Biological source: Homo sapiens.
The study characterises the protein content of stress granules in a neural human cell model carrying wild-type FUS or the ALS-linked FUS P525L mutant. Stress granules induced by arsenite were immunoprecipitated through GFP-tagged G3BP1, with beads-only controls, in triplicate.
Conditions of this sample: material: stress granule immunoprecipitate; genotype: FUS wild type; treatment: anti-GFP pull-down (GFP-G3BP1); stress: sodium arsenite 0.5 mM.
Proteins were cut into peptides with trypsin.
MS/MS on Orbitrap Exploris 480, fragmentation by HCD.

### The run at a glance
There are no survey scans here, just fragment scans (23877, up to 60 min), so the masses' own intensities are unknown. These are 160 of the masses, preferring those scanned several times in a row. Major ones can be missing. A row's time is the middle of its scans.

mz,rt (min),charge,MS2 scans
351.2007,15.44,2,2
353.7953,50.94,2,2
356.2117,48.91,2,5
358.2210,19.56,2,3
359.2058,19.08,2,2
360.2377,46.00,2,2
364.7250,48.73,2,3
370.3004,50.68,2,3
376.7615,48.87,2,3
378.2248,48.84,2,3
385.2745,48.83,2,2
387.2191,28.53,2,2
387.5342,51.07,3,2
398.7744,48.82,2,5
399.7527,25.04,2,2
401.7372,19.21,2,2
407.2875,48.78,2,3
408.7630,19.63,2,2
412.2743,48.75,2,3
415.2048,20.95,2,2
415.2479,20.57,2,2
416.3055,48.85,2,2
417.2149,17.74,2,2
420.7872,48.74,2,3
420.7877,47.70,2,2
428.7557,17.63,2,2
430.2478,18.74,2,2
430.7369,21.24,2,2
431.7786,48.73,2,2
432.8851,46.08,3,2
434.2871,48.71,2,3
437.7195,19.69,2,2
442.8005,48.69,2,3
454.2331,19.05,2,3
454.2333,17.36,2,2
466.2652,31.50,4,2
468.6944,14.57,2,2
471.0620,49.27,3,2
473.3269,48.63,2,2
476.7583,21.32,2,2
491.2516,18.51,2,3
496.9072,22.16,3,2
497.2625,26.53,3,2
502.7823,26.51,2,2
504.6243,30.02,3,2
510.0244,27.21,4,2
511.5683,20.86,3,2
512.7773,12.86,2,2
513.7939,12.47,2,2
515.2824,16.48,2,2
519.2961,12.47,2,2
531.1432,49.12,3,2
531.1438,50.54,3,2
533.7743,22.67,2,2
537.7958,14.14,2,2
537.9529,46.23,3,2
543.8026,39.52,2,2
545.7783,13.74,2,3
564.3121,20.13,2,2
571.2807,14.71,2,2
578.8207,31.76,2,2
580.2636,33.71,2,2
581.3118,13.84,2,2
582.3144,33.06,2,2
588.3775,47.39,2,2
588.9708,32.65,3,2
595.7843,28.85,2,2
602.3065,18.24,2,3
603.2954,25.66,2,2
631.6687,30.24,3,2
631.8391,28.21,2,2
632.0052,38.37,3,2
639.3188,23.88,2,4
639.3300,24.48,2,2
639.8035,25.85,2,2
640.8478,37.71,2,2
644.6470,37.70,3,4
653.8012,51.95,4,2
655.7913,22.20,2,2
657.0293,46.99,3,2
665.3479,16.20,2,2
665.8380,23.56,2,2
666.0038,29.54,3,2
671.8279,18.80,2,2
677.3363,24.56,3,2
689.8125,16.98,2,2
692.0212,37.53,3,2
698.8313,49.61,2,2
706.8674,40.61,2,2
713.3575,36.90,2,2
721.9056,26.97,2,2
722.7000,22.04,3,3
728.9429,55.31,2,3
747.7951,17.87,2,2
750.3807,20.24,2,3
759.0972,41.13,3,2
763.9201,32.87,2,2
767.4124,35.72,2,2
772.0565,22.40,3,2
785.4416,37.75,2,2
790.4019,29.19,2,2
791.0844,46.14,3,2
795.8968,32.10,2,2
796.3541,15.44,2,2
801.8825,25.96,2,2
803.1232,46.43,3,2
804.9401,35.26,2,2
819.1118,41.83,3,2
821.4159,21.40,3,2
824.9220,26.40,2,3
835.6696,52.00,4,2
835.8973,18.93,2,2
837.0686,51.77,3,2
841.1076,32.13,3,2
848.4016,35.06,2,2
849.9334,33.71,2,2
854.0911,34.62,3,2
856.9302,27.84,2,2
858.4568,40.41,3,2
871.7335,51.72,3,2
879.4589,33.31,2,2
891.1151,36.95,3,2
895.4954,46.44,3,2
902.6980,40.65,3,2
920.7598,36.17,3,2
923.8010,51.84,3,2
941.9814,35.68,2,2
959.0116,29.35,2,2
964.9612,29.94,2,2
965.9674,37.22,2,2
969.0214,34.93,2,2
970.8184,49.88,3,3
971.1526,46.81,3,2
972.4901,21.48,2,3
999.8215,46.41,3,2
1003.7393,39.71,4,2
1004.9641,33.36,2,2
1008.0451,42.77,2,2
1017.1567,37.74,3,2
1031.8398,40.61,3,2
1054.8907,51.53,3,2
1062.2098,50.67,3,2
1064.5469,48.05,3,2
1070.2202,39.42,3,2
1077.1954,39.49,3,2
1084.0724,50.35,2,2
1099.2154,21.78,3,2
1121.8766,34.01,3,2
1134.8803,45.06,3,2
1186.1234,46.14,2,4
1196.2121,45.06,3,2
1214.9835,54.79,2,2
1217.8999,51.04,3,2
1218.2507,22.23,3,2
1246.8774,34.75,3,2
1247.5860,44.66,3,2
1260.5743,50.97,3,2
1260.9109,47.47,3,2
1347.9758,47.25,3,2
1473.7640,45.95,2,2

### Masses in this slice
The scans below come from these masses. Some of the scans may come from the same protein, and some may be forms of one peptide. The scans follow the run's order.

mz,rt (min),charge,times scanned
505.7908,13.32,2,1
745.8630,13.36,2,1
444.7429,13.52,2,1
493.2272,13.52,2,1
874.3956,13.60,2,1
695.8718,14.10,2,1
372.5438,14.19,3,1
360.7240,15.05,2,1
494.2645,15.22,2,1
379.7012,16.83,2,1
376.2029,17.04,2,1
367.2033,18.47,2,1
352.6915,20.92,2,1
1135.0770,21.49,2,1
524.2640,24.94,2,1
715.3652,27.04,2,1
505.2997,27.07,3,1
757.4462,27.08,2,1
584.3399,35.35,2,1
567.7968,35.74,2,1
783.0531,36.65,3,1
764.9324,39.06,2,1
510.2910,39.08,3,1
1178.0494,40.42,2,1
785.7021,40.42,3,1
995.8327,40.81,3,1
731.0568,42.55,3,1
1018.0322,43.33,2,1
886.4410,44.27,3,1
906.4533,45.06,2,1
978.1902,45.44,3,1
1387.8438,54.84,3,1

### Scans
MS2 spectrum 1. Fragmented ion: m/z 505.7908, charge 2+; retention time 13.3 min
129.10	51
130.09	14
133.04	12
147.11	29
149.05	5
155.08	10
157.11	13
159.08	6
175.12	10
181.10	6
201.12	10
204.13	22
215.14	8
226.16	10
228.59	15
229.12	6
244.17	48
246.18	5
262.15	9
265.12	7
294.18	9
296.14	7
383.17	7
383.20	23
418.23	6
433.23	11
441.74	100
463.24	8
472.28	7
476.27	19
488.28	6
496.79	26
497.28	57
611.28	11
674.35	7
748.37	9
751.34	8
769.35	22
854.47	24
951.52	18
Peak assignments: y(1)+ +K at 147.11 | y(2)+ +V at 246.18 | y(4)+ +PE at 472.28 | y(7)+ +PER at 854.47 | b(3)+ +RPE at 383.20 | y(1)-H2O+ at 129.10 | y(1)-NH3+ at 130.09 | b(6)-NH3+ at 748.37 | precursor-H2O++ at 496.79 | precursor-NH3++ at 497.28
Plausible peptides:
1. RPERPEVK (secure)
Protein: Pleckstrin homology domain-containing family A member 6 (PLEKHA6, Q9Y2H5)

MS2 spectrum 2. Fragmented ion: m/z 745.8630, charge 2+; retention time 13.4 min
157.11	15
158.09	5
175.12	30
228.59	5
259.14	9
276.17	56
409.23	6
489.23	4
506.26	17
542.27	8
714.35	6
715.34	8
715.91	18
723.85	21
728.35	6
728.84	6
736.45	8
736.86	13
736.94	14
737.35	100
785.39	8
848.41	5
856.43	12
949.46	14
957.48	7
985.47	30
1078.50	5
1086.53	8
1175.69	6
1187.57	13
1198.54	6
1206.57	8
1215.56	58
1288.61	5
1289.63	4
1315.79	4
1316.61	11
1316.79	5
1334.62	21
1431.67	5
Peak assignments: y(1)+ +R at 175.12 | y(2)+ +T at 276.17 | y(4)+ +TE at 506.26 | y(8)+ at 848.41 | y(9)+ +T at 949.46 | y(10)+ +E at 1078.50 | y(11)+ +Q at 1206.57 | y(12)+ +Q at 1334.62 | b(4)+ at 542.27 | b(6)+ +TA at 714.35 | b(7)+ +A at 785.39 | b(8)+ +A at 856.43 | b(9)+ +E at 985.47 | b(10)+ +T at 1086.53 | b(11)+ +E at 1215.56 | b(12)+ +T at 1316.61 | y(1)-H2O+ at 157.11 | y(1)-NH3+ at 158.09 | y(2)-NH3+ at 259.14 | y(4)-NH3+ at 489.23 | b(11)-NH3+ at 1198.54 | a(9)+ at 957.48 | a(11)+ at 1187.57 | a(12)+ at 1288.61 | precursor-H2O++ at 736.86 | precursor-NH3++ at 737.35
Plausible peptides:
1. RQQETAAAETETR (secure)
Protein: Neurosecretory protein VGF (VGF, O15240)

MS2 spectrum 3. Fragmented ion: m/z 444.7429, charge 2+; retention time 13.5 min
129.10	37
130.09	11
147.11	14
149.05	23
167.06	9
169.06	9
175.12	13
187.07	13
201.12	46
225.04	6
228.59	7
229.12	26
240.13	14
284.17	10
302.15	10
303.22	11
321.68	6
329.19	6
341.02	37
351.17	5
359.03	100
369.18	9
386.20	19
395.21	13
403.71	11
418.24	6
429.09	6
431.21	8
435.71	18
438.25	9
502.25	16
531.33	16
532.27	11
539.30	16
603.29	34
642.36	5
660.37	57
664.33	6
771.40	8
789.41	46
Peak assignments: y(1)+ +K at 147.11 | y(2)+ +R at 303.22 | y(3)+ +D at 418.24 | y(4)+ +L at 531.33 | y(5)+ +E at 660.37 | y(6)+ +E at 789.41 | y(6)++ at 395.21 | b(2)+ +VE at 229.12 | y(1)-H2O+ at 129.10 | y(1)-NH3+ at 130.09 | y(5)-H2O+ at 642.36 | y(5)-H2O++ at 321.68 | y(6)-H2O+ at 771.40 | y(6)-H2O++ at 386.20 | a(2)+ at 201.12
Plausible peptides:
1. VEELDRK (secure)
Protein: Structural maintenance of chromosomes protein 3 (SMC3, Q9UQE7)

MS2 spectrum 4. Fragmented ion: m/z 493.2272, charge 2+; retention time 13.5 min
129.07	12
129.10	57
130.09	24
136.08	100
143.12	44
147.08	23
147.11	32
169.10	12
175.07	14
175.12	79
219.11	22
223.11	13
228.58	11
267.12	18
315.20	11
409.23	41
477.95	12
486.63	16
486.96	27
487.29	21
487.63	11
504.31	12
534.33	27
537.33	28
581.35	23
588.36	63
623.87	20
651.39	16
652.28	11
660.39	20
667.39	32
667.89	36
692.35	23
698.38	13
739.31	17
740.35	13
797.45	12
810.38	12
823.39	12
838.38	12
Peak assignments: no ion series assigned
Plausible peptides: no reliable match

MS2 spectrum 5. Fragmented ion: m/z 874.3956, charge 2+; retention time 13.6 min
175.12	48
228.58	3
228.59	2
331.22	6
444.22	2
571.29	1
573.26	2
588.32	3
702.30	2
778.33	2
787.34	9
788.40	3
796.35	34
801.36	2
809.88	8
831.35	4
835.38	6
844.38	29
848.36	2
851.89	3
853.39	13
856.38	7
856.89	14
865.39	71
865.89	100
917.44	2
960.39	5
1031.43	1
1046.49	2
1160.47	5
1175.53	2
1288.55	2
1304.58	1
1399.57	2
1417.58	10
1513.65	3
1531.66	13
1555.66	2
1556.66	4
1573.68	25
Peak assignments: y(1)+ +R at 175.12 | y(2)+ +R at 331.22 | y(4)+ +QE at 588.32 | y(6)+ +AE at 788.40 | y(7)+ +E at 917.44 | y(8)+ +E at 1046.49 | y(9)+ +E at 1175.53 | y(10)+ +E at 1304.58 | y(13)++ +SAR at 809.88 | b(4)+ at 444.22 | b(5)+ +E at 573.26 | b(6)+ +E at 702.30 | b(7)+ +E at 831.35 | b(8)+ +E at 960.39 | b(9)+ +A at 1031.43 | b(10)+ +E at 1160.47 | b(12)+ +QE at 1417.58 | b(13)+ +R at 1573.68 | b(13)++ at 787.34 | y(4)-NH3+ at 571.29 | y(13)-NH3++ at 801.36 | b(12)-H2O+ at 1399.57 | b(13)-H2O+ at 1555.66 | b(13)-NH3+ at 1556.66 | b(13)-H2O++ at 778.33 | precursor-H2O++ at 865.39 | precursor-NH3++ at 865.89
Plausible peptides:
1. ESAREEEEAEQERR (secure)
Protein: Neurosecretory protein VGF (VGF, O15240)

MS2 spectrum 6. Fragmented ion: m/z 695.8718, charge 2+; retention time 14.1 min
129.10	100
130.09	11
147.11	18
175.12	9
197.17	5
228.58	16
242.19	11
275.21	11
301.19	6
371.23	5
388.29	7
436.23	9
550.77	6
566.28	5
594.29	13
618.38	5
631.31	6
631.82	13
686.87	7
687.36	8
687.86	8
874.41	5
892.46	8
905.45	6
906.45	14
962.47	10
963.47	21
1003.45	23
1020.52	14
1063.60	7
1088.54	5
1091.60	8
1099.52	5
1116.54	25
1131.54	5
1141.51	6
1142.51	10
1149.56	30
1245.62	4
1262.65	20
Peak assignments: y(1)+ +K at 147.11 | y(2)+ +K at 275.21 | y(3)+ +L at 388.29 | y(5)+ +TE at 618.38 | y(7)+ +C(+57.02)N at 892.46 | y(8)+ +Q at 1020.52 | y(9)+ +E at 1149.56 | y(10)+ +L at 1262.65 | y(10)++ at 631.82 | b(2)+ +KL at 242.19 | b(3)+ +E at 371.23 | b(7)+ at 874.41 | b(8)+ +E at 1003.45 | b(9)+ +L at 1116.54 | y(1)-H2O+ at 129.10 | y(1)-NH3+ at 130.09 | y(9)-H2O+ at 1131.54 | y(9)-H2O++ at 566.28 | y(10)-NH3+ at 1245.62 | b(9)-NH3+ at 1099.52 | a(9)+ at 1088.54 | precursor-H2O++ at 686.87 | precursor-NH3++ at 687.36 | precursor-NH3++ M+1 at 687.86
Plausible peptides:
1. KLEQC(+57.02)NTELKK (secure)
Protein: Structural maintenance of chromosomes protein 3 (SMC3, Q9UQE7)

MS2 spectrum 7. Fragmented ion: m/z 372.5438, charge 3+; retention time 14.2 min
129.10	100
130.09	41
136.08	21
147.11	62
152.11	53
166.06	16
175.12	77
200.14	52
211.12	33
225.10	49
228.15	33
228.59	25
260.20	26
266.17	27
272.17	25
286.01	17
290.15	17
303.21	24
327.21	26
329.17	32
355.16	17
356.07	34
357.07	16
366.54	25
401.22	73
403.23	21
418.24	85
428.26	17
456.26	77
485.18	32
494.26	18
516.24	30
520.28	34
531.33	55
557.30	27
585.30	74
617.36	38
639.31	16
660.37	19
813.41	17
Against scan 3, this peptide measures about 227.14 Da heavier. Recurring here: scan 3's y(1)+, y(2)+, y(3)+, y(4)+ and y(5)+. Moved by the same mass: that scan's b(2)+ to 456.26 (b(4)+ here).
Peak assignments: y(1)+ +K at 147.11 | y(2)+ +R at 303.21 | y(2)++ at 152.11 | y(3)+ +D at 418.24 | y(4)+ +L at 531.33 | y(4)++ at 266.17 | y(5)+ +E at 660.37 | b(2)+ +AR at 228.15 | b(3)+ +V at 327.21 | b(4)+ +E at 456.26 | b(5)+ +E at 585.30 | b(7)+ +LD at 813.41 | y(1)-H2O+ at 129.10 | y(1)-NH3+ at 130.09 | y(3)-NH3+ at 401.22 | b(2)-NH3+ at 211.12 | a(4)+ at 428.26 | a(5)+ at 557.30 | precursor-H2O+++ at 366.54
Plausible peptides:
1. ARVEELDRK (secure)
Protein: Structural maintenance of chromosomes protein 3 (SMC3, Q9UQE7)

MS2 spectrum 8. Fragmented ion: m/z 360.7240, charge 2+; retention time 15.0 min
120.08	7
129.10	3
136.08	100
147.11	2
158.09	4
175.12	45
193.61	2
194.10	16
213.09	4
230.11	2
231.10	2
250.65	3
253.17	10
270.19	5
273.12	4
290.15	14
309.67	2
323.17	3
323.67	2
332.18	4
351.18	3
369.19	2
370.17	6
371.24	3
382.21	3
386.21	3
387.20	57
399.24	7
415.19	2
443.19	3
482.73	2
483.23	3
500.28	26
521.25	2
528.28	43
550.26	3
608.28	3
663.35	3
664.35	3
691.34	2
Peak assignments: no ion series assigned
Plausible peptides: none found

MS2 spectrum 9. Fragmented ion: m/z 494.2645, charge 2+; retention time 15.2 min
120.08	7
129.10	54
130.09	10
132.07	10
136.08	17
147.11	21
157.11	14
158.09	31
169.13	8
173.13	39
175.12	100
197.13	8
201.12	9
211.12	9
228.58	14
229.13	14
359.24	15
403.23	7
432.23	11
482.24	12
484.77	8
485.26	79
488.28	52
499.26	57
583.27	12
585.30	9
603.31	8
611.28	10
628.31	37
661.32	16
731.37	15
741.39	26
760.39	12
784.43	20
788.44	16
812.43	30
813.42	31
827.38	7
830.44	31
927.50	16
Against scan 7, this peptide measures about 128.10 Da lighter. Recurring here: that scan's b(5)+ and b(7)+. Moved by the same mass: that scan's y(2)+ to 175.12 (y(1)+ here), y(4)+ to 403.23 (y(3)+ here).
Peak assignments: y(1)+ +R at 175.12 | y(3)+ +LD at 403.23 | y(5)+ +EE at 661.32 | y(6)+ +V at 760.39 | b(5)+ at 585.30 | b(7)+ +LD at 813.42 | y(1)-H2O+ at 157.11 | y(1)-NH3+ at 158.09 | b(2)-NH3+ at 211.12 | precursor-H2O++ at 485.26
Plausible peptides:
1. ARVEELDR (secure)
Protein: Structural maintenance of chromosomes protein 3 (SMC3, Q9UQE7)

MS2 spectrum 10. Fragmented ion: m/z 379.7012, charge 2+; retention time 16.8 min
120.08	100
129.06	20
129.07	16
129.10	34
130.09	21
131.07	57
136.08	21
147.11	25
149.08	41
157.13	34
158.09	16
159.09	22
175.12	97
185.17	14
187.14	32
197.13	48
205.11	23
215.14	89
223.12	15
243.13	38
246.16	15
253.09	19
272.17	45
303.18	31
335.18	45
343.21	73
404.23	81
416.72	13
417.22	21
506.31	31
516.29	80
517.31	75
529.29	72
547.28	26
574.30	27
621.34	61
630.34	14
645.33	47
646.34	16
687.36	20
Peak assignments: y(1)+ +R at 175.12 | y(2)+ +P at 272.17 | y(3)+ +A at 343.21 | y(4)+ +W at 529.29 | y(5)+ +T at 630.34 | y(6)+ +G at 687.36 | b(2)+ +AG at 129.07 | y(1)-NH3+ at 158.09 | y(6)-H2O++ at 335.18 | imm. W at 159.09
Plausible peptides:
1. AGTWAPR (secure)
Protein: Alpha-1,6-mannosyl-glycoprotein 2-beta-N-acetylglucosaminyltransferase (MGAT2, Q10469)

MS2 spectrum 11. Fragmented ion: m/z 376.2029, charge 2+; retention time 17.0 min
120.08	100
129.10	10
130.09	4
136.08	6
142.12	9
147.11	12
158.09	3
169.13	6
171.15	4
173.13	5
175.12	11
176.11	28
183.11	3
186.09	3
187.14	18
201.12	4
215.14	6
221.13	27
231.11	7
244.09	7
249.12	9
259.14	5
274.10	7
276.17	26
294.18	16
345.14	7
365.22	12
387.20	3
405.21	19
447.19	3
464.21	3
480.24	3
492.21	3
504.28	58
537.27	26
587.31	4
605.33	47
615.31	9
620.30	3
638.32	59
Peak assignments: y(1)+ +K at 147.11 | y(2)+ +F at 294.18 | y(3)+ +A at 365.22 | y(4)+ +D at 480.24 | y(5)+ +G at 537.27 | y(6)+ +T at 638.32 | b(2)+ +IT at 215.14 | y(1)-H2O+ at 129.10 | y(1)-NH3+ at 130.09 | y(6)-H2O+ at 620.30 | a(2)+ at 187.14 | int. GDA at 244.09 | int. TGD at 274.10 | int. TGDA at 345.14 | imm. F at 120.08
Plausible peptides:
1. ITGDAFK (secure)
Protein: Far upstream element-binding protein 3 (FUBP3, Q96I24)

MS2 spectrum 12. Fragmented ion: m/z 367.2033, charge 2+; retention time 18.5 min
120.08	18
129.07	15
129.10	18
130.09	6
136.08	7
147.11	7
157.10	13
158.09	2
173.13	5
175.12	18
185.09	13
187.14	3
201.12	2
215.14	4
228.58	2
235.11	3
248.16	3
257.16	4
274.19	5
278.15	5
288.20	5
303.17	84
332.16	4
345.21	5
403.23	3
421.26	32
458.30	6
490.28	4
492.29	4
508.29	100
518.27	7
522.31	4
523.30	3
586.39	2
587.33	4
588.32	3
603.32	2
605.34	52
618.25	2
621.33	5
Peak assignments: y(1)+ +R at 175.12 | y(2)+ +V at 274.19 | y(3)+ +F at 421.26 | y(4)+ +S at 508.29 | y(5)+ +P at 605.34 | y(5)++ at 303.17 | b(2)+ +GA at 129.07 | y(1)-NH3+ at 158.09 | y(2)-NH3+ at 257.16 | y(4)-H2O+ at 490.28 | y(5)-H2O+ at 587.33 | y(5)-NH3+ at 588.32 | int. PS-CO at 157.10 | int. PS at 185.09 | int. SF at 235.11 | int. PSF at 332.16 | imm. F at 120.08
Plausible peptides:
1. GAPSFVR (secure)
Protein: Eukaryotic translation initiation factor 2A (EIF2A, Q9BY44)

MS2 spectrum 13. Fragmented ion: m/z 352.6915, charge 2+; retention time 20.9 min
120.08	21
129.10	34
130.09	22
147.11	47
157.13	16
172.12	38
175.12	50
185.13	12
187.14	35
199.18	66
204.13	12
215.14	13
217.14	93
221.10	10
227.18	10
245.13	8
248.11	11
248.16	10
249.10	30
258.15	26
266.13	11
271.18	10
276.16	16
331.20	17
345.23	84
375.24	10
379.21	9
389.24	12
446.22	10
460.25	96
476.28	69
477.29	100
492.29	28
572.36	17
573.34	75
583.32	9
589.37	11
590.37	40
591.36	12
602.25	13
Peak assignments: y(1)+ +K at 147.11 | y(2)+ +G at 204.13 | y(5)+ +KSG at 476.28 | y(6)+ +P at 573.34 | y(1)-H2O+ at 129.10 | y(1)-NH3+ at 130.09
Plausible peptides:
1. MPKSGGK (probable)
Protein: Zinc finger protein 296 (ZNF296, Q8WUU4)

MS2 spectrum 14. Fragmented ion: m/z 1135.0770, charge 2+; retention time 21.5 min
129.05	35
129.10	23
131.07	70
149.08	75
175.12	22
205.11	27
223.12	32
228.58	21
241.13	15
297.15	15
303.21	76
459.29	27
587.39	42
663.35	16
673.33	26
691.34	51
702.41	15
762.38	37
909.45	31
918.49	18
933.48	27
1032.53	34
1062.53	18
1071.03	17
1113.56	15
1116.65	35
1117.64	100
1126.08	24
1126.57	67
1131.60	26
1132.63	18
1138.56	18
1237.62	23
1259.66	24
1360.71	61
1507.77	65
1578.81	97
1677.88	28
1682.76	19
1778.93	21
Peak assignments: y(5)+ at 459.29 | y(6)+ +K at 587.39 | y(7)+ +D at 702.41 | y(9)+ +SE at 918.49 | y(10)+ +N at 1032.53 | y(11)+ +V at 1131.60 | y(12)+ +Q at 1259.66 | y(13)+ +T at 1360.71 | y(14)+ +F at 1507.77 | y(15)+ +A at 1578.81 | y(16)+ +V at 1677.88 | y(17)+ +T at 1778.93 | y(20)++ +TC(+57.02)T at 1071.03 | b(6)+ at 691.34 | b(7)+ +A at 762.38 | b(8)+ +F at 909.45 | b(10)+ +TQ at 1138.56 | b(11)+ +V at 1237.62 | b(15)+ at 1682.76 | y(1)-H2O+ at 129.10 | b(6)-H2O+ at 673.33 | a(6)+ at 663.35 | precursor-H2O++ at 1126.08 | precursor-NH3++ at 1126.57
Plausible peptides:
1. KTC(+57.02)TTVAFTQVNSEDKGALAK (secure)
Protein: Large ribosomal subunit protein eL8 (RPL7A, P62424)

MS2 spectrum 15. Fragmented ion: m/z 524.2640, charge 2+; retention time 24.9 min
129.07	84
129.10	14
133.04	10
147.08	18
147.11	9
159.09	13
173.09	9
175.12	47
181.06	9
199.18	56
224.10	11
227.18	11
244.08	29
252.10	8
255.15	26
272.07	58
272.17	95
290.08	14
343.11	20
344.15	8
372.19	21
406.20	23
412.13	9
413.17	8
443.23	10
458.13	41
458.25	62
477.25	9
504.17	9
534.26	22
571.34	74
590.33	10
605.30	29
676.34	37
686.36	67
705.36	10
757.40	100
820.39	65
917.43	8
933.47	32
Peak assignments: y(1)+ +R at 175.12 | y(4)+ +GSS at 406.20 | y(5)+ +Q at 534.26 | y(6)+ +A at 605.30 | y(7)+ +A at 676.34 | b(3)+ +(-17.03)-QFI at 372.19 | b(4)+ +A at 443.23
Plausible peptides:
1. (-17.03)-QFIAAQGSSR (secure)
Protein: Bifunctional glutamate/proline--tRNA ligase (EPRS1, P07814)
Further peaks fit a co-eluting peptide: ILDDIC(+57.02)VAK, 2+, precursor 523.78. Ions: y(1)+ at 147.11 | b(2)+ at 227.18 | y(4)+ at 477.25 | y(5)+ at 590.33 | y(6)+ at 705.36 | y(7)+ at 820.39 | y(8)+ at 933.47

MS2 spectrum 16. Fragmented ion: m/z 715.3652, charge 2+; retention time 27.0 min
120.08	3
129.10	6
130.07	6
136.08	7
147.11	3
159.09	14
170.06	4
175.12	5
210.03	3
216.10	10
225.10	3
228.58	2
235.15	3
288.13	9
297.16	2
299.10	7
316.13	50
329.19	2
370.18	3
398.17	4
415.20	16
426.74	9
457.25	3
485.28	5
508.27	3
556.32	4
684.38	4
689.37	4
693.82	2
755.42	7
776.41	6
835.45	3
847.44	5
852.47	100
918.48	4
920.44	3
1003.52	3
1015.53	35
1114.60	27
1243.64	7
Peak assignments: y(1)+ +R at 175.12 | y(3)+ +GP at 329.19 | y(4)+ +Q at 457.25 | y(5)+ +V at 556.32 | y(6)+ +Q at 684.38 | y(7)+ +A at 755.42 | y(8)+ +P at 852.47 | y(8)++ at 426.74 | y(9)+ +Y at 1015.53 | y(9)++ at 508.27 | y(10)+ +V at 1114.60 | y(11)+ +E at 1243.64 | b(2)+ +WE at 316.13 | b(3)+ +V at 415.20 | y(8)-NH3+ at 835.45 | a(2)+ at 288.13 | int. PAQ at 297.16 | imm. Y at 136.08 | imm. W at 159.09
Plausible peptides:
1. WEVYPAQVQGPR (secure)
Protein: Centrosomal protein of 95 kDa (CEP95, Q96GE4)

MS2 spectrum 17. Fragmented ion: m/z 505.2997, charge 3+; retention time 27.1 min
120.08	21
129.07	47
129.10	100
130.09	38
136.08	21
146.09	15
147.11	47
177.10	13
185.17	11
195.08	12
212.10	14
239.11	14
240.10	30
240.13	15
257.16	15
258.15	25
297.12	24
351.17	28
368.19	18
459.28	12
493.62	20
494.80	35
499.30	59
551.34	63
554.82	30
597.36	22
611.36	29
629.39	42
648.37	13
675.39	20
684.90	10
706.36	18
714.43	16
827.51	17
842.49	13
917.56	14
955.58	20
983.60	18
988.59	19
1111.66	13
Peak assignments: y(1)+ +K at 147.11 | y(5)+ at 648.37 | y(7)+ +LR at 917.56 | y(7)++ at 459.28 | y(8)+ +A at 988.59 | y(8)++ at 494.80 | y(9)++ +L at 551.34 | y(11)++ +GV at 629.39 | y(1)-H2O+ at 129.10 | y(1)-NH3+ at 130.09 | y(2)-H2O+ at 257.16 | y(2)-NH3+ at 258.15 | y(12)-NH3++ at 684.90 | b(2)-H2O+ at 239.11 | b(2)-NH3+ at 240.10 | b(3)-NH3+ at 297.12 | b(10)-H2O++ at 554.82 | b(11)-H2O++ at 611.36 | b(12)-H2O++ at 675.39 | precursor-H2O+++ at 499.30 | imm. Y at 136.08
Plausible peptides:
1. QQGVLALRPYLQK (secure)
Protein: Methionine--tRNA ligase, cytoplasmic (MARS1, P56192)

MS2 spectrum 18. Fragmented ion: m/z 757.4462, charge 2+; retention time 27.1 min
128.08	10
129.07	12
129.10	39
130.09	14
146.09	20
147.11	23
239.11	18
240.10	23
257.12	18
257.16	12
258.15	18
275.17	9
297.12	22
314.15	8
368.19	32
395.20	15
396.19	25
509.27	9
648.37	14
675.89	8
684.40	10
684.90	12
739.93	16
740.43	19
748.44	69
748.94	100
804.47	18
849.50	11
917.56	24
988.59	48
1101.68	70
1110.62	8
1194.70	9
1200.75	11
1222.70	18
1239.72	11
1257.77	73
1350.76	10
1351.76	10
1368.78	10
Same neutral mass as scan 17, in a different charge state and at about the same time. The peaks in common include that scan's y(1)+, y(5)+, y(7)+ and y(8)+.
Peak assignments: y(1)+ +K at 147.11 | y(2)+ +Q at 275.17 | y(5)+ +PYL at 648.37 | y(6)+ +R at 804.47 | y(7)+ +L at 917.56 | y(8)+ +A at 988.59 | y(9)+ +L at 1101.68 | y(10)+ +V at 1200.75 | y(11)+ +G at 1257.77 | b(2)+ +QQ at 257.12 | b(3)+ +G at 314.15 | b(11)+ at 1239.72 | b(12)++ +Q at 684.40 | y(1)-H2O+ at 129.10 | y(1)-NH3+ at 130.09 | y(2)-H2O+ at 257.16 | y(2)-NH3+ at 258.15 | y(12)-NH3++ at 684.90 | b(2)-H2O+ at 239.11 | b(2)-NH3+ at 240.10 | b(3)-NH3+ at 297.12 | b(4)-H2O+ at 395.20 | b(4)-NH3+ at 396.19 | b(5)-NH3+ at 509.27 | b(8)-NH3+ at 849.50 | b(11)-NH3+ at 1222.70 | b(12)-NH3+ at 1350.76 | precursor-H2O++ at 748.44 | precursor-NH3++ at 748.94 | b(12)-NH3+ M+1 at 1351.76
Plausible peptides:
1. QQGVLALRPYLQK (secure)
Protein: Methionine--tRNA ligase, cytoplasmic (MARS1, P56192)

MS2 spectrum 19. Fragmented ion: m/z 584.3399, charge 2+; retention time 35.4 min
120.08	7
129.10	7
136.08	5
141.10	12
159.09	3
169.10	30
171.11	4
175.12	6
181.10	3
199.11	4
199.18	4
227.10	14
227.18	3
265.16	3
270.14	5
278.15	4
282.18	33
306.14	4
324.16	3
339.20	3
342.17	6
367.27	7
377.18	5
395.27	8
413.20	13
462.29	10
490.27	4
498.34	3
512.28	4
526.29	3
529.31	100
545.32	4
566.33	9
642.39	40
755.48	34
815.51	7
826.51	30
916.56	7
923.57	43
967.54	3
Peak assignments: y(1)+ +R at 175.12 | y(5)+ at 529.31 | y(5)++ at 265.16 | y(6)+ +L at 642.39 | y(7)+ +L at 755.48 | y(8)+ +A at 826.51 | y(9)+ +P at 923.57 | y(9)++ at 462.29 | b(3)+ +(+42.01)-TTP at 342.17 | b(4)+ +A at 413.20 | b(5)+ +L at 526.29 | y(5)-NH3+ at 512.28 | b(2)-H2O+ at 227.10 | b(3)-H2O+ at 324.16 | int. PA-CO at 141.10 | int. PA at 169.10 | int. TP-CO at 171.11 | int. TP-H2O at 181.10 | int. TP at 199.11 | int. LL-CO at 199.18 | int. LL at 227.18 | int. TPA at 270.14 | int. PAL at 282.18 | int. PALL at 395.27
Plausible peptides:
1. (+42.01)-TTPALLPLSGR (secure)
Protein: Mannosyl-oligosaccharide 1,2-alpha-mannosidase IB (MAN1A2, O60476)

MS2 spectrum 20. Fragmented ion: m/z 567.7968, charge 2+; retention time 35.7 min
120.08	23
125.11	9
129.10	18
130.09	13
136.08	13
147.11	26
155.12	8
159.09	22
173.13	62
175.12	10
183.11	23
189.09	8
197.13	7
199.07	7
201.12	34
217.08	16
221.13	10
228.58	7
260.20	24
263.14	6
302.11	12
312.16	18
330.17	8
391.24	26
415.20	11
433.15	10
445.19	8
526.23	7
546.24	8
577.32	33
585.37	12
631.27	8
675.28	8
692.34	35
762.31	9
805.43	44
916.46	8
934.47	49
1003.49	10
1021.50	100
Peak assignments: y(1)+ +K at 147.11 | y(2)+ +L at 260.20 | y(3)+ +M at 391.24 | y(4)+ +W at 577.32 | y(5)+ +D at 692.34 | y(6)+ +L at 805.43 | y(7)+ +E at 934.47 | y(8)+ +S at 1021.50 | b(2)+ +LS at 201.12 | b(3)+ +E at 330.17 | y(1)-H2O+ at 129.10 | y(1)-NH3+ at 130.09 | y(7)-H2O+ at 916.46 | y(8)-H2O+ at 1003.49 | b(2)-H2O+ at 183.11 | b(3)-H2O+ at 312.16 | a(2)+ at 173.13 | int. SE-CO at 189.09 | int. SE-H2O at 199.07 | int. SE at 217.08 | int. DW at 302.11 | int. LDW at 415.20 | int. DWM at 433.15 | int. SELD at 445.19 | int. LDWM at 546.24 | imm. W at 159.09
Plausible peptides:
1. LSELDWMLK (secure)
Protein: Centrosomal protein of 95 kDa (CEP95, Q96GE4)

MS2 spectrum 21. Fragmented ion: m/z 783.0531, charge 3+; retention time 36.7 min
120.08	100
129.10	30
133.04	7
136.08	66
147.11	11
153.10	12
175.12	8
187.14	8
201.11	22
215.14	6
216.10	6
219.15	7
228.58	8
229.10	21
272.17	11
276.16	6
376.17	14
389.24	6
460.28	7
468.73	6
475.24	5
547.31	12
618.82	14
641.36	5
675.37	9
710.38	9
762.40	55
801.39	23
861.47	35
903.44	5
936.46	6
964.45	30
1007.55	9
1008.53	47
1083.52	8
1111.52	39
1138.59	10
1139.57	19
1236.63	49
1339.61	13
Peak assignments: y(1)+ +K at 147.11 | y(2)+ +E at 276.16 | y(3)+ +L at 389.24 | y(4)+ +A at 460.28 | y(5)+ +S at 547.31 | y(6)+ +Q at 675.37 | y(7)+ +S at 762.40 | y(8)+ +V at 861.47 | y(9)+ +F at 1008.53 | y(10)+ +M at 1139.57 | y(11)+ +P at 1236.63 | y(11)++ at 618.82 | b(6)+ at 641.36 | b(7)+ +C(+57.02) at 801.39 | b(8)+ +Y at 964.45 | b(9)+ +F at 1111.52 | b(11)+ +PM at 1339.61 | y(1)-H2O+ at 129.10 | a(8)+ at 936.46 | a(9)+ at 1083.52 | int. PM-CO at 201.11 | int. SQ at 216.10 | int. PM at 229.10 | int. FPM at 376.17 | int. PMFV at 475.24 | imm. F at 120.08 | imm. C(cam) at 133.04 | imm. Y at 136.08
Plausible peptides:
1. KLGVENC(+57.02)YFPMFVSQSALEK (secure)
Protein: Bifunctional glutamate/proline--tRNA ligase (EPRS1, P07814)

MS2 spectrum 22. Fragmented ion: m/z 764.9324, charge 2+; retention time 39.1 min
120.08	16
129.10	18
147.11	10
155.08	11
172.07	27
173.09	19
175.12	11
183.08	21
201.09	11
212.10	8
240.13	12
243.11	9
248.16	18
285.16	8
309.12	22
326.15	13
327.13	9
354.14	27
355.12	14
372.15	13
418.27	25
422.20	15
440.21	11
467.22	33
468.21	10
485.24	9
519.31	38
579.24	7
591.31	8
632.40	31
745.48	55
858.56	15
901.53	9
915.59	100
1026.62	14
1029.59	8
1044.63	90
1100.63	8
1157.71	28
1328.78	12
Peak assignments: y(1)+ +K at 147.11 | y(2)+ +T at 248.16 | y(4)+ +GL at 418.27 | y(5)+ +T at 519.31 | y(6)+ +L at 632.40 | y(7)+ +L at 745.48 | y(8)+ +I at 858.56 | y(9)+ +G at 915.59 | y(10)+ +E at 1044.63 | y(11)+ +L at 1157.71 | y(13)+ +GN at 1328.78 | b(2)+ +EA at 201.09 | b(4)+ +GN at 372.15 | b(5)+ +L at 485.24 | y(1)-H2O+ at 129.10 | y(10)-H2O+ at 1026.62 | b(2)-H2O+ at 183.08 | b(4)-H2O+ at 354.14 | b(4)-NH3+ at 355.12 | b(5)-H2O+ at 467.22 | b(5)-NH3+ at 468.21 | a(2)+ at 173.09 | int. GN at 172.07 | int. AGN at 243.11 | int. GNL at 285.16
Plausible peptides:
1. EAGNLEGILLTGLTK (secure)
Protein: GATOR2 complex protein MIOS (MIOS, Q9NXC5)
Further peaks fit a co-eluting peptide: DNPTAQQIMQLLR, 2+, precursor 764.40. Ions: y(1)+ at 175.12 | b(3)+ at 327.13 | y(7)+ at 901.53 | y(8)+ at 1029.59 | y(9)+ at 1100.63

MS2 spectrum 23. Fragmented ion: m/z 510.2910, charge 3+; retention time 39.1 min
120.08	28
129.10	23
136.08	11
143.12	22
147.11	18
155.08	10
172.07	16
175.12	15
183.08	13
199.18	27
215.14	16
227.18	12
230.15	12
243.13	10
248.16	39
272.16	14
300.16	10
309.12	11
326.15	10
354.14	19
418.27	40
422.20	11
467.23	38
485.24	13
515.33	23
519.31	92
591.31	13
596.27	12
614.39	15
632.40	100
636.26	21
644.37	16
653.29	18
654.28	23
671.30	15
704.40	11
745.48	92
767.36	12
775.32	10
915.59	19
The same neutral mass as scan 22, at another charge and at about the same time. The peaks in common include that scan's b(5)+, y(1)+, y(2)+, y(4)+, y(5)+, y(6)+, y(7)+ and y(9)+.
Peak assignments: y(1)+ +K at 147.11 | y(2)+ +T at 248.16 | y(4)+ +GL at 418.27 | y(5)+ +T at 519.31 | y(6)+ +L at 632.40 | y(7)+ +L at 745.48 | y(9)+ +GI at 915.59 | b(5)+ at 485.24 | b(7)+ +EG at 671.30 | y(1)-H2O+ at 129.10 | y(2)-H2O+ at 230.15 | y(6)-H2O+ at 614.39 | b(2)-H2O+ at 183.08 | b(4)-H2O+ at 354.14 | b(5)-H2O+ at 467.23 | b(6)-H2O+ at 596.27 | b(7)-H2O+ at 653.29 | b(7)-NH3+ at 654.28 | b(8)-NH3+ at 767.36 | int. GN at 172.07 | int. IL-CO at 199.18 | int. LT at 215.14 | int. IL at 227.18 | int. LE at 243.13 | int. LTG at 272.16 | int. LEG at 300.16
Plausible peptides:
1. EAGNLEGILLTGLTK (secure)
Protein: GATOR2 complex protein MIOS (MIOS, Q9NXC5)

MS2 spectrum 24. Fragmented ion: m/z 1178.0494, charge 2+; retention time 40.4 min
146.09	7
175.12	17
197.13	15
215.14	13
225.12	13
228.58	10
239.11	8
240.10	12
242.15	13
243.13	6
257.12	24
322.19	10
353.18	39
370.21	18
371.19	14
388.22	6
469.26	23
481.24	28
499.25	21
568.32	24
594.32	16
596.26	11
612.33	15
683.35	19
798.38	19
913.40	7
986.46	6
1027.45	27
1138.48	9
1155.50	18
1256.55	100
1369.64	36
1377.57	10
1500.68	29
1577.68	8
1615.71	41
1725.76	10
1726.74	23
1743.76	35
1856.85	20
Peak assignments: y(1)+ +R at 175.12 | y(2)+ +F at 322.19 | y(3)+ +F at 469.26 | y(4)+ +V at 568.32 | y(5)+ +D at 683.35 | y(6)+ +D at 798.38 | y(7)+ +D at 913.40 | y(8)+ +N at 1027.45 | y(9)+ +Q at 1155.50 | y(10)+ +T at 1256.55 | y(11)+ +I at 1369.64 | y(12)+ +M at 1500.68 | y(13)+ +D at 1615.71 | y(14)+ +Q at 1743.76 | y(15)+ +L at 1856.85 | b(2)+ +EI at 243.13 | b(3)+ +Q at 371.19 | b(4)+ +Q at 499.25 | b(5)+ +L at 612.33 | b(8)+ +QDM at 986.46 | y(9)-NH3+ at 1138.48 | y(14)-H2O+ at 1725.76 | y(14)-NH3+ at 1726.74 | b(2)-H2O+ at 225.12 | b(3)-H2O+ at 353.18 | b(4)-H2O+ at 481.24 | b(5)-H2O+ at 594.32 | a(2)+ at 215.14 | int. IQ at 242.15 | int. QQ at 257.12 | int. IQQ at 370.21
Plausible peptides:
1. EIQQLQDMITQNDDDVFFR (secure)
Protein: Centrosomal protein of 95 kDa (CEP95, Q96GE4)

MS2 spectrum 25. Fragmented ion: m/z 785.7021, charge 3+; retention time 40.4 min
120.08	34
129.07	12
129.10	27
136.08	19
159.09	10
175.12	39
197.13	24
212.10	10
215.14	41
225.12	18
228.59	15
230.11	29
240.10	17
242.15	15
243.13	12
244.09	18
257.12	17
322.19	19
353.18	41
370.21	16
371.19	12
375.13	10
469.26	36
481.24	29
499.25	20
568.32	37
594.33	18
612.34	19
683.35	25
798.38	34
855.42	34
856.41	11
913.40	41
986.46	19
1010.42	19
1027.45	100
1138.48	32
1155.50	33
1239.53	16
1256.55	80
The same neutral mass as scan 24, at another charge and at about the same time. The peaks in common include scan 24's y(3)+, y(4)+, y(5)+, y(6)+, y(7)+, y(8)+, y(9)+ and y(10)+.
Peak assignments: y(1)+ +R at 175.12 | y(2)+ +F at 322.19 | y(3)+ +F at 469.26 | y(4)+ +V at 568.32 | y(5)+ +D at 683.35 | y(6)+ +D at 798.38 | y(7)+ +D at 913.40 | y(8)+ +N at 1027.45 | y(9)+ +Q at 1155.50 | y(10)+ +T at 1256.55 | b(2)+ +EI at 243.13 | b(3)+ +Q at 371.19 | b(4)+ +Q at 499.25 | b(5)+ +L at 612.34 | b(7)+ +QD at 855.42 | b(8)+ +M at 986.46 | y(8)-NH3+ at 1010.42 | y(9)-NH3+ at 1138.48 | y(10)-NH3+ at 1239.53 | b(2)-H2O+ at 225.12 | b(3)-H2O+ at 353.18 | b(4)-H2O+ at 481.24 | b(5)-H2O+ at 594.33 | a(2)+ at 215.14 | int. TQ-H2O at 212.10 | int. TQ at 230.11 | int. IQ at 242.15 | int. QD at 244.09 | int. QQ at 257.12 | int. IQQ at 370.21 | int. QDM at 375.13 | imm. F at 120.08
Plausible peptides:
1. EIQQLQDMITQNDDDVFFR (secure)
Protein: Centrosomal protein of 95 kDa (CEP95, Q96GE4)

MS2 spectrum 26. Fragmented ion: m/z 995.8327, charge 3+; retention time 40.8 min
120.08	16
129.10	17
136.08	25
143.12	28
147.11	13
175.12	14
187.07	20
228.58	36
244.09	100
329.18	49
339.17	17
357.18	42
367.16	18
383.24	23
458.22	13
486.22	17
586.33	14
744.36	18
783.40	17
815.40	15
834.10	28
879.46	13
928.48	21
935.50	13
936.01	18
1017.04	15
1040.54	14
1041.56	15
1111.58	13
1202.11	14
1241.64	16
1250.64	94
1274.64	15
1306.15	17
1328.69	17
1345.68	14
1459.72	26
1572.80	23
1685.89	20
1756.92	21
Peak assignments: y(1)+ +K at 147.11 | y(3)+ +HV at 383.24 | y(7)+ at 783.40 | y(9)+ +EK at 1040.54 | y(10)+ +A at 1111.58 | y(11)+ +Y at 1274.64 | y(12)+ +A at 1345.68 | y(13)+ +N at 1459.72 | y(14)+ +L at 1572.80 | y(15)+ +L at 1685.89 | y(16)+ +A at 1756.92 | y(17)++ +L at 935.50 | y(18)++ +Y at 1017.04 | y(22)++ at 1202.11 | y(23)++ +P at 1250.64 | b(2)+ +DA at 187.07 | b(3)+ +G at 244.09 | b(4)+ +I at 357.18 | b(5)+ +E at 486.22 | y(1)-H2O+ at 129.10 | y(23)-H2O++ at 1241.64 | y(24)-H2O++ at 1306.15 | b(4)-H2O+ at 339.17 | a(4)+ at 329.18 | a(5)+ at 458.22 | int. PGPD at 367.16 | imm. Y at 136.08
Plausible peptides:
1. DAGIEPGPDTYLALLNAYAEKGDIDHVK (secure)
Protein: Leucine-rich PPR motif-containing protein, mitochondrial (LRPPRC, P42704)

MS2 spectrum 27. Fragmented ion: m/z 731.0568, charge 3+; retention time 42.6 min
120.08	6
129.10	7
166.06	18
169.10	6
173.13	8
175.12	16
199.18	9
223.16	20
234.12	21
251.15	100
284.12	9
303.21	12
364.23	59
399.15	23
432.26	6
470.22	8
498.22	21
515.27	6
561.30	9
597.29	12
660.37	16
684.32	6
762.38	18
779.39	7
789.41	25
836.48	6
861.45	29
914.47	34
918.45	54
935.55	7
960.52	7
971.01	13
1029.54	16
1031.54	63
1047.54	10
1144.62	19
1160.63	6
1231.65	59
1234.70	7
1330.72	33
Peak assignments: y(1)+ +R at 175.12 | y(2)+ +K at 303.21 | y(3)+ +E at 432.26 | y(4)+ +E at 561.30 | y(5)+ +V at 660.37 | y(6)+ +E at 789.41 | y(7)+ +E at 918.45 | y(8)+ +I at 1031.54 | y(9)+ +I at 1144.62 | y(10)+ +S at 1231.65 | y(11)+ +V at 1330.72 | y(16)++ at 914.47 | y(17)++ +L at 971.01 | b(2)+ +LH at 251.15 | b(3)+ +L at 364.23 | b(7)+ at 762.38 | b(8)+ +V at 861.45 | b(9)+ +V at 960.52 | b(10)+ +S at 1047.54 | b(11)+ +I at 1160.63 | b(10)-H2O+ at 1029.54 | b(10)-H2O++ at 515.27 | a(2)+ at 223.16 | int. PA at 169.10 | int. PAD at 284.12 | int. PADD at 399.15 | int. PADDV at 498.22 | int. PADDVV at 597.29
Plausible peptides:
1. LHLPADDVVSIIEEVEEKR (secure)
Protein: Neurosecretory protein VGF (VGF, O15240)

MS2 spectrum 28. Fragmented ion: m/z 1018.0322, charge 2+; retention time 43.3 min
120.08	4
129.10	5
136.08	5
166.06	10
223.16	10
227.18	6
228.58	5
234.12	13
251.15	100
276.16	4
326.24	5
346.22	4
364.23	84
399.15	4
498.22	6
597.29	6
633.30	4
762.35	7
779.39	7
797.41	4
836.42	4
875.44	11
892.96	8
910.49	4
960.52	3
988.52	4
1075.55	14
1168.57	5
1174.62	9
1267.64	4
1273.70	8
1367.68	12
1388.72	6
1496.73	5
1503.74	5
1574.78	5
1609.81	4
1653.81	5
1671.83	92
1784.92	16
Relative to scan 27, the neutral mass is about 156.10 Da lighter. Shared peaks include scan 27's b(2)+, b(3)+ and b(9)+. Moved by the same mass: scan 27's y(3)+ to 276.16 (y(2)+ here), y(6)+ to 633.30 (y(5)+ here), y(7)+ to 762.35 (y(6)+ here), y(8)+ to 875.44 (y(7)+ here), y(9)+ to 988.52 (y(8)+ here).
Peak assignments: y(2)+ +EK at 276.16 | y(5)+ +EVE at 633.30 | y(6)+ +E at 762.35 | y(7)+ +I at 875.44 | y(8)+ +I at 988.52 | y(9)+ +S at 1075.55 | y(10)+ +V at 1174.62 | y(12)+ +DV at 1388.72 | y(13)+ +D at 1503.74 | y(14)+ +A at 1574.78 | y(15)+ +P at 1671.83 | y(15)++ at 836.42 | y(16)+ +L at 1784.92 | y(16)++ at 892.96 | b(2)+ +LH at 251.15 | b(3)+ +L at 364.23 | b(9)+ at 960.52 | y(1)-H2O+ at 129.10 | y(15)-H2O+ at 1653.81 | b(3)-H2O+ at 346.22 | a(2)+ at 223.16 | int. II at 227.18 | int. PADD at 399.15 | int. PADDV at 498.22 | int. PADDVV at 597.29
Plausible peptides:
1. LHLPADDVVSIIEEVEEK (secure)
Protein: Neurosecretory protein VGF (VGF, O15240)

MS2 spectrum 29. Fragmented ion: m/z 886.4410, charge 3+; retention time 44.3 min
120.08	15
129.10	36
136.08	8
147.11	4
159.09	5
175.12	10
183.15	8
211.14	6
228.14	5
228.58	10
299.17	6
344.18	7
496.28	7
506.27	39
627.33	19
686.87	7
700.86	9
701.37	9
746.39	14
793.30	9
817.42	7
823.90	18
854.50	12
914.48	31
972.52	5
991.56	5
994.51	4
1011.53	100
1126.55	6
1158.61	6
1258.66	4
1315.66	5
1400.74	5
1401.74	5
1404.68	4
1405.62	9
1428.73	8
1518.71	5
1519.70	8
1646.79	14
Peak assignments: y(1)+ +R at 175.12 | y(6)+ at 746.39 | y(7)+ +A at 817.42 | y(8)+ +P at 914.48 | y(9)+ +P at 1011.53 | y(9)++ at 506.27 | y(10)+ +D at 1126.55 | y(13)+ +DFM at 1519.70 | b(8)+ at 854.50 | b(9)+ +H at 991.56 | b(9)++ at 496.28 | b(11)++ +FD at 627.33 | b(12)++ +F at 700.86 | b(14)+ +MD at 1646.79 | b(14)++ at 823.90 | y(9)-NH3+ at 994.51 | int. ETL at 344.18 | imm. F at 120.08 | b(12)++ M+1 at 701.37
Plausible peptides:
1. KLGIDDLVHFDFMDPPAPETLMR (secure)
Protein: ATP-dependent RNA helicase DHX15 (DHX15, O43143)

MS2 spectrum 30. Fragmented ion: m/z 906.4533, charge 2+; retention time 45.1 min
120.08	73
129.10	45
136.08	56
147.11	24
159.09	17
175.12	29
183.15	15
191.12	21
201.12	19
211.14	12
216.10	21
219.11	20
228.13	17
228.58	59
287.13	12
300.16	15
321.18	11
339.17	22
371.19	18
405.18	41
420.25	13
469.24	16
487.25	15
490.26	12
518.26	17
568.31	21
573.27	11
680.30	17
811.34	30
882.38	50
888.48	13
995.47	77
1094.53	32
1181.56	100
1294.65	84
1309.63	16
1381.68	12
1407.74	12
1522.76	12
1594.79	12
Peak assignments: y(1)+ +R at 175.12 | y(6)+ at 680.30 | y(7)+ +M at 811.34 | y(8)+ +A at 882.38 | y(9)+ +L at 995.47 | y(10)+ +V at 1094.53 | y(11)+ +S at 1181.56 | y(12)+ +I at 1294.65 | y(13)+ +I at 1407.74 | y(14)+ +D at 1522.76 | b(2)+ +FA at 219.11 | b(4)+ +AD at 405.18 | b(5)+ +I at 518.26 | y(2)-NH3+ at 287.13 | a(2)+ at 191.12 | a(5)+ at 490.26 | int. IS at 201.12 | int. ADI at 300.16 | int. AADI at 371.19 | imm. F at 120.08
Plausible peptides:
1. FAADIISVLAMTMSGER (secure)
Protein: 26S proteasome non-ATPase regulatory subunit 2 (PSMD2, Q13200)

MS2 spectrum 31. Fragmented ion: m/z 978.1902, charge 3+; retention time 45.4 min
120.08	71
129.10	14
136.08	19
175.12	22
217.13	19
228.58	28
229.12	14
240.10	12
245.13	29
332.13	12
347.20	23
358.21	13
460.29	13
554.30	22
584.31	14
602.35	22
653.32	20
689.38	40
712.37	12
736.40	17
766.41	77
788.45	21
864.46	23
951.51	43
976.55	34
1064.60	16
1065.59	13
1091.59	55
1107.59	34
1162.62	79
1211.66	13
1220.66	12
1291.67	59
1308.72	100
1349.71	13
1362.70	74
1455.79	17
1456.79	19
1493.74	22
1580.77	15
Peak assignments: y(6)+ at 602.35 | y(7)+ +S at 689.38 | y(8)+ +V at 788.45 | y(9)+ +Y at 951.51 | y(10)+ +L at 1064.60 | y(11)+ +F at 1211.66 | y(12)+ +P at 1308.72 | y(13)+ +F at 1455.79 | b(6)+ at 653.32 | b(7)+ +L at 766.41 | b(9)+ +PL at 976.55 | b(10)+ +M at 1107.59 | b(10)++ at 554.30 | b(11)+ +L at 1220.66 | b(12)+ +E at 1349.71 | y(1)-H2O+ at 129.10 | int. FP-CO at 217.13 | int. FP at 245.13 | int. PFL at 358.21 | int. PLMLE at 584.31 | int. PLMLEQ at 712.37 | imm. F at 120.08 | imm. Y at 136.08 | y(13)+ M+1 at 1456.79
Plausible peptides:
1. VSEHSLLPLMLEQFPFLYVSGPTLSK (secure)
Protein: Centrosomal protein of 95 kDa (CEP95, Q96GE4)
Further peaks fit a co-eluting peptide: LDFSMAEALNQEFLATR, 2+, precursor 978.49. Ions: y(1)+ at 175.12 | b(2)+ at 229.12 | y(3)+ at 347.20 | y(4)+ at 460.29 | y(6)+ at 736.40 | y(7)+ at 864.46 | y(9)+ at 1091.59 | y(10)+ at 1162.62 | y(11)+ at 1291.67 | y(12)+ at 1362.70 | y(13)+ at 1493.74 | y(14)+ at 1580.77

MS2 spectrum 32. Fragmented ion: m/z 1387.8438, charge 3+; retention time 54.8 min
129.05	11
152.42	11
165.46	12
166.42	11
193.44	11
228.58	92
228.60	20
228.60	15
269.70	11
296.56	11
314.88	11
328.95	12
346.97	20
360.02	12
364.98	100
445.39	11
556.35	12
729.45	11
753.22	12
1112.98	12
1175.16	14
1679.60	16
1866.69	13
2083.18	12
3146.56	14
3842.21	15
Peak assignments: no ion series assigned
Plausible peptides: unassigned

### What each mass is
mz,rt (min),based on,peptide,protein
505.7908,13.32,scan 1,RPERPEVK,PLEKHA6
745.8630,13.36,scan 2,RQQETAAAETETR,VGF
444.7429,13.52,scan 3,VEELDRK,SMC3
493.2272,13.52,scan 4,unassigned,-
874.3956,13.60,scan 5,ESAREEEEAEQERR,VGF
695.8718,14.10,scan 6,KLEQC(+57.02)NTELKK,SMC3
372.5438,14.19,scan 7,ARVEELDRK,SMC3
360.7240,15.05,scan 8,unassigned,-
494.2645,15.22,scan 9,ARVEELDR,SMC3
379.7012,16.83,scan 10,AGTWAPR,MGAT2
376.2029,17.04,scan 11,ITGDAFK,FUBP3
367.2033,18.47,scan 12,GAPSFVR,EIF2A
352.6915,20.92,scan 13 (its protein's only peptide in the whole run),MPKSGGK,ZNF296 (rests on one peptide)
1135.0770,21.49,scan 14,KTC(+57.02)TTVAFTQVNSEDKGALAK,RPL7A
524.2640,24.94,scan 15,(-17.03)-QFIAAQGSSR,EPRS1
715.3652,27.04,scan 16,WEVYPAQVQGPR,CEP95
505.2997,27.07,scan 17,QQGVLALRPYLQK,MARS1
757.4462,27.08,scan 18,QQGVLALRPYLQK,MARS1
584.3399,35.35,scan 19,(+42.01)-TTPALLPLSGR,MAN1A2
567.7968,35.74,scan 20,LSELDWMLK,CEP95
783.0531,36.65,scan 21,KLGVENC(+57.02)YFPMFVSQSALEK,EPRS1
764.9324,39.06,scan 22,EAGNLEGILLTGLTK,MIOS
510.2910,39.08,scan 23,EAGNLEGILLTGLTK,MIOS
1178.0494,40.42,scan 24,EIQQLQDMITQNDDDVFFR,CEP95
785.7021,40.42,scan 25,EIQQLQDMITQNDDDVFFR,CEP95
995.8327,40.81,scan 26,DAGIEPGPDTYLALLNAYAEKGDIDHVK,LRPPRC
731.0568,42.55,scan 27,LHLPADDVVSIIEEVEEKR,VGF
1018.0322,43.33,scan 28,LHLPADDVVSIIEEVEEK,VGF
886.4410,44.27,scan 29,KLGIDDLVHFDFMDPPAPETLMR,DHX15
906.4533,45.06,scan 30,FAADIISVLAMTMSGER,PSMD2
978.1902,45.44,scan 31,VSEHSLLPLMLEQFPFLYVSGPTLSK,CEP95
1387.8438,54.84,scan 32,unassigned,-

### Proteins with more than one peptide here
- Scans 2, 5, 27 and 28: 4 peptides of Neurosecretory protein VGF (VGF, O15240). These scans cover residues 176-188, 359-372 and 462-480 of its 615 residues.
- Scans 3, 6, 7 and 9: 4 peptides of Structural maintenance of chromosomes protein 3 (SMC3, Q9UQE7). These scans cover residues 446-454 and 968-978 of its 1217 residues.
- Scans 15 and 21: 2 peptides of Bifunctional glutamate/proline--tRNA ligase (EPRS1, P07814). These scans cover residues 473-482 and 1070-1089 of its 1512 residues.
- Scans 16, 20, 24, 25 and 31: 4 peptides of Centrosomal protein of 95 kDa (CEP95, Q96GE4). These scans cover residues 321-332, 379-387, 560-585 and 779-797 of its 821 residues.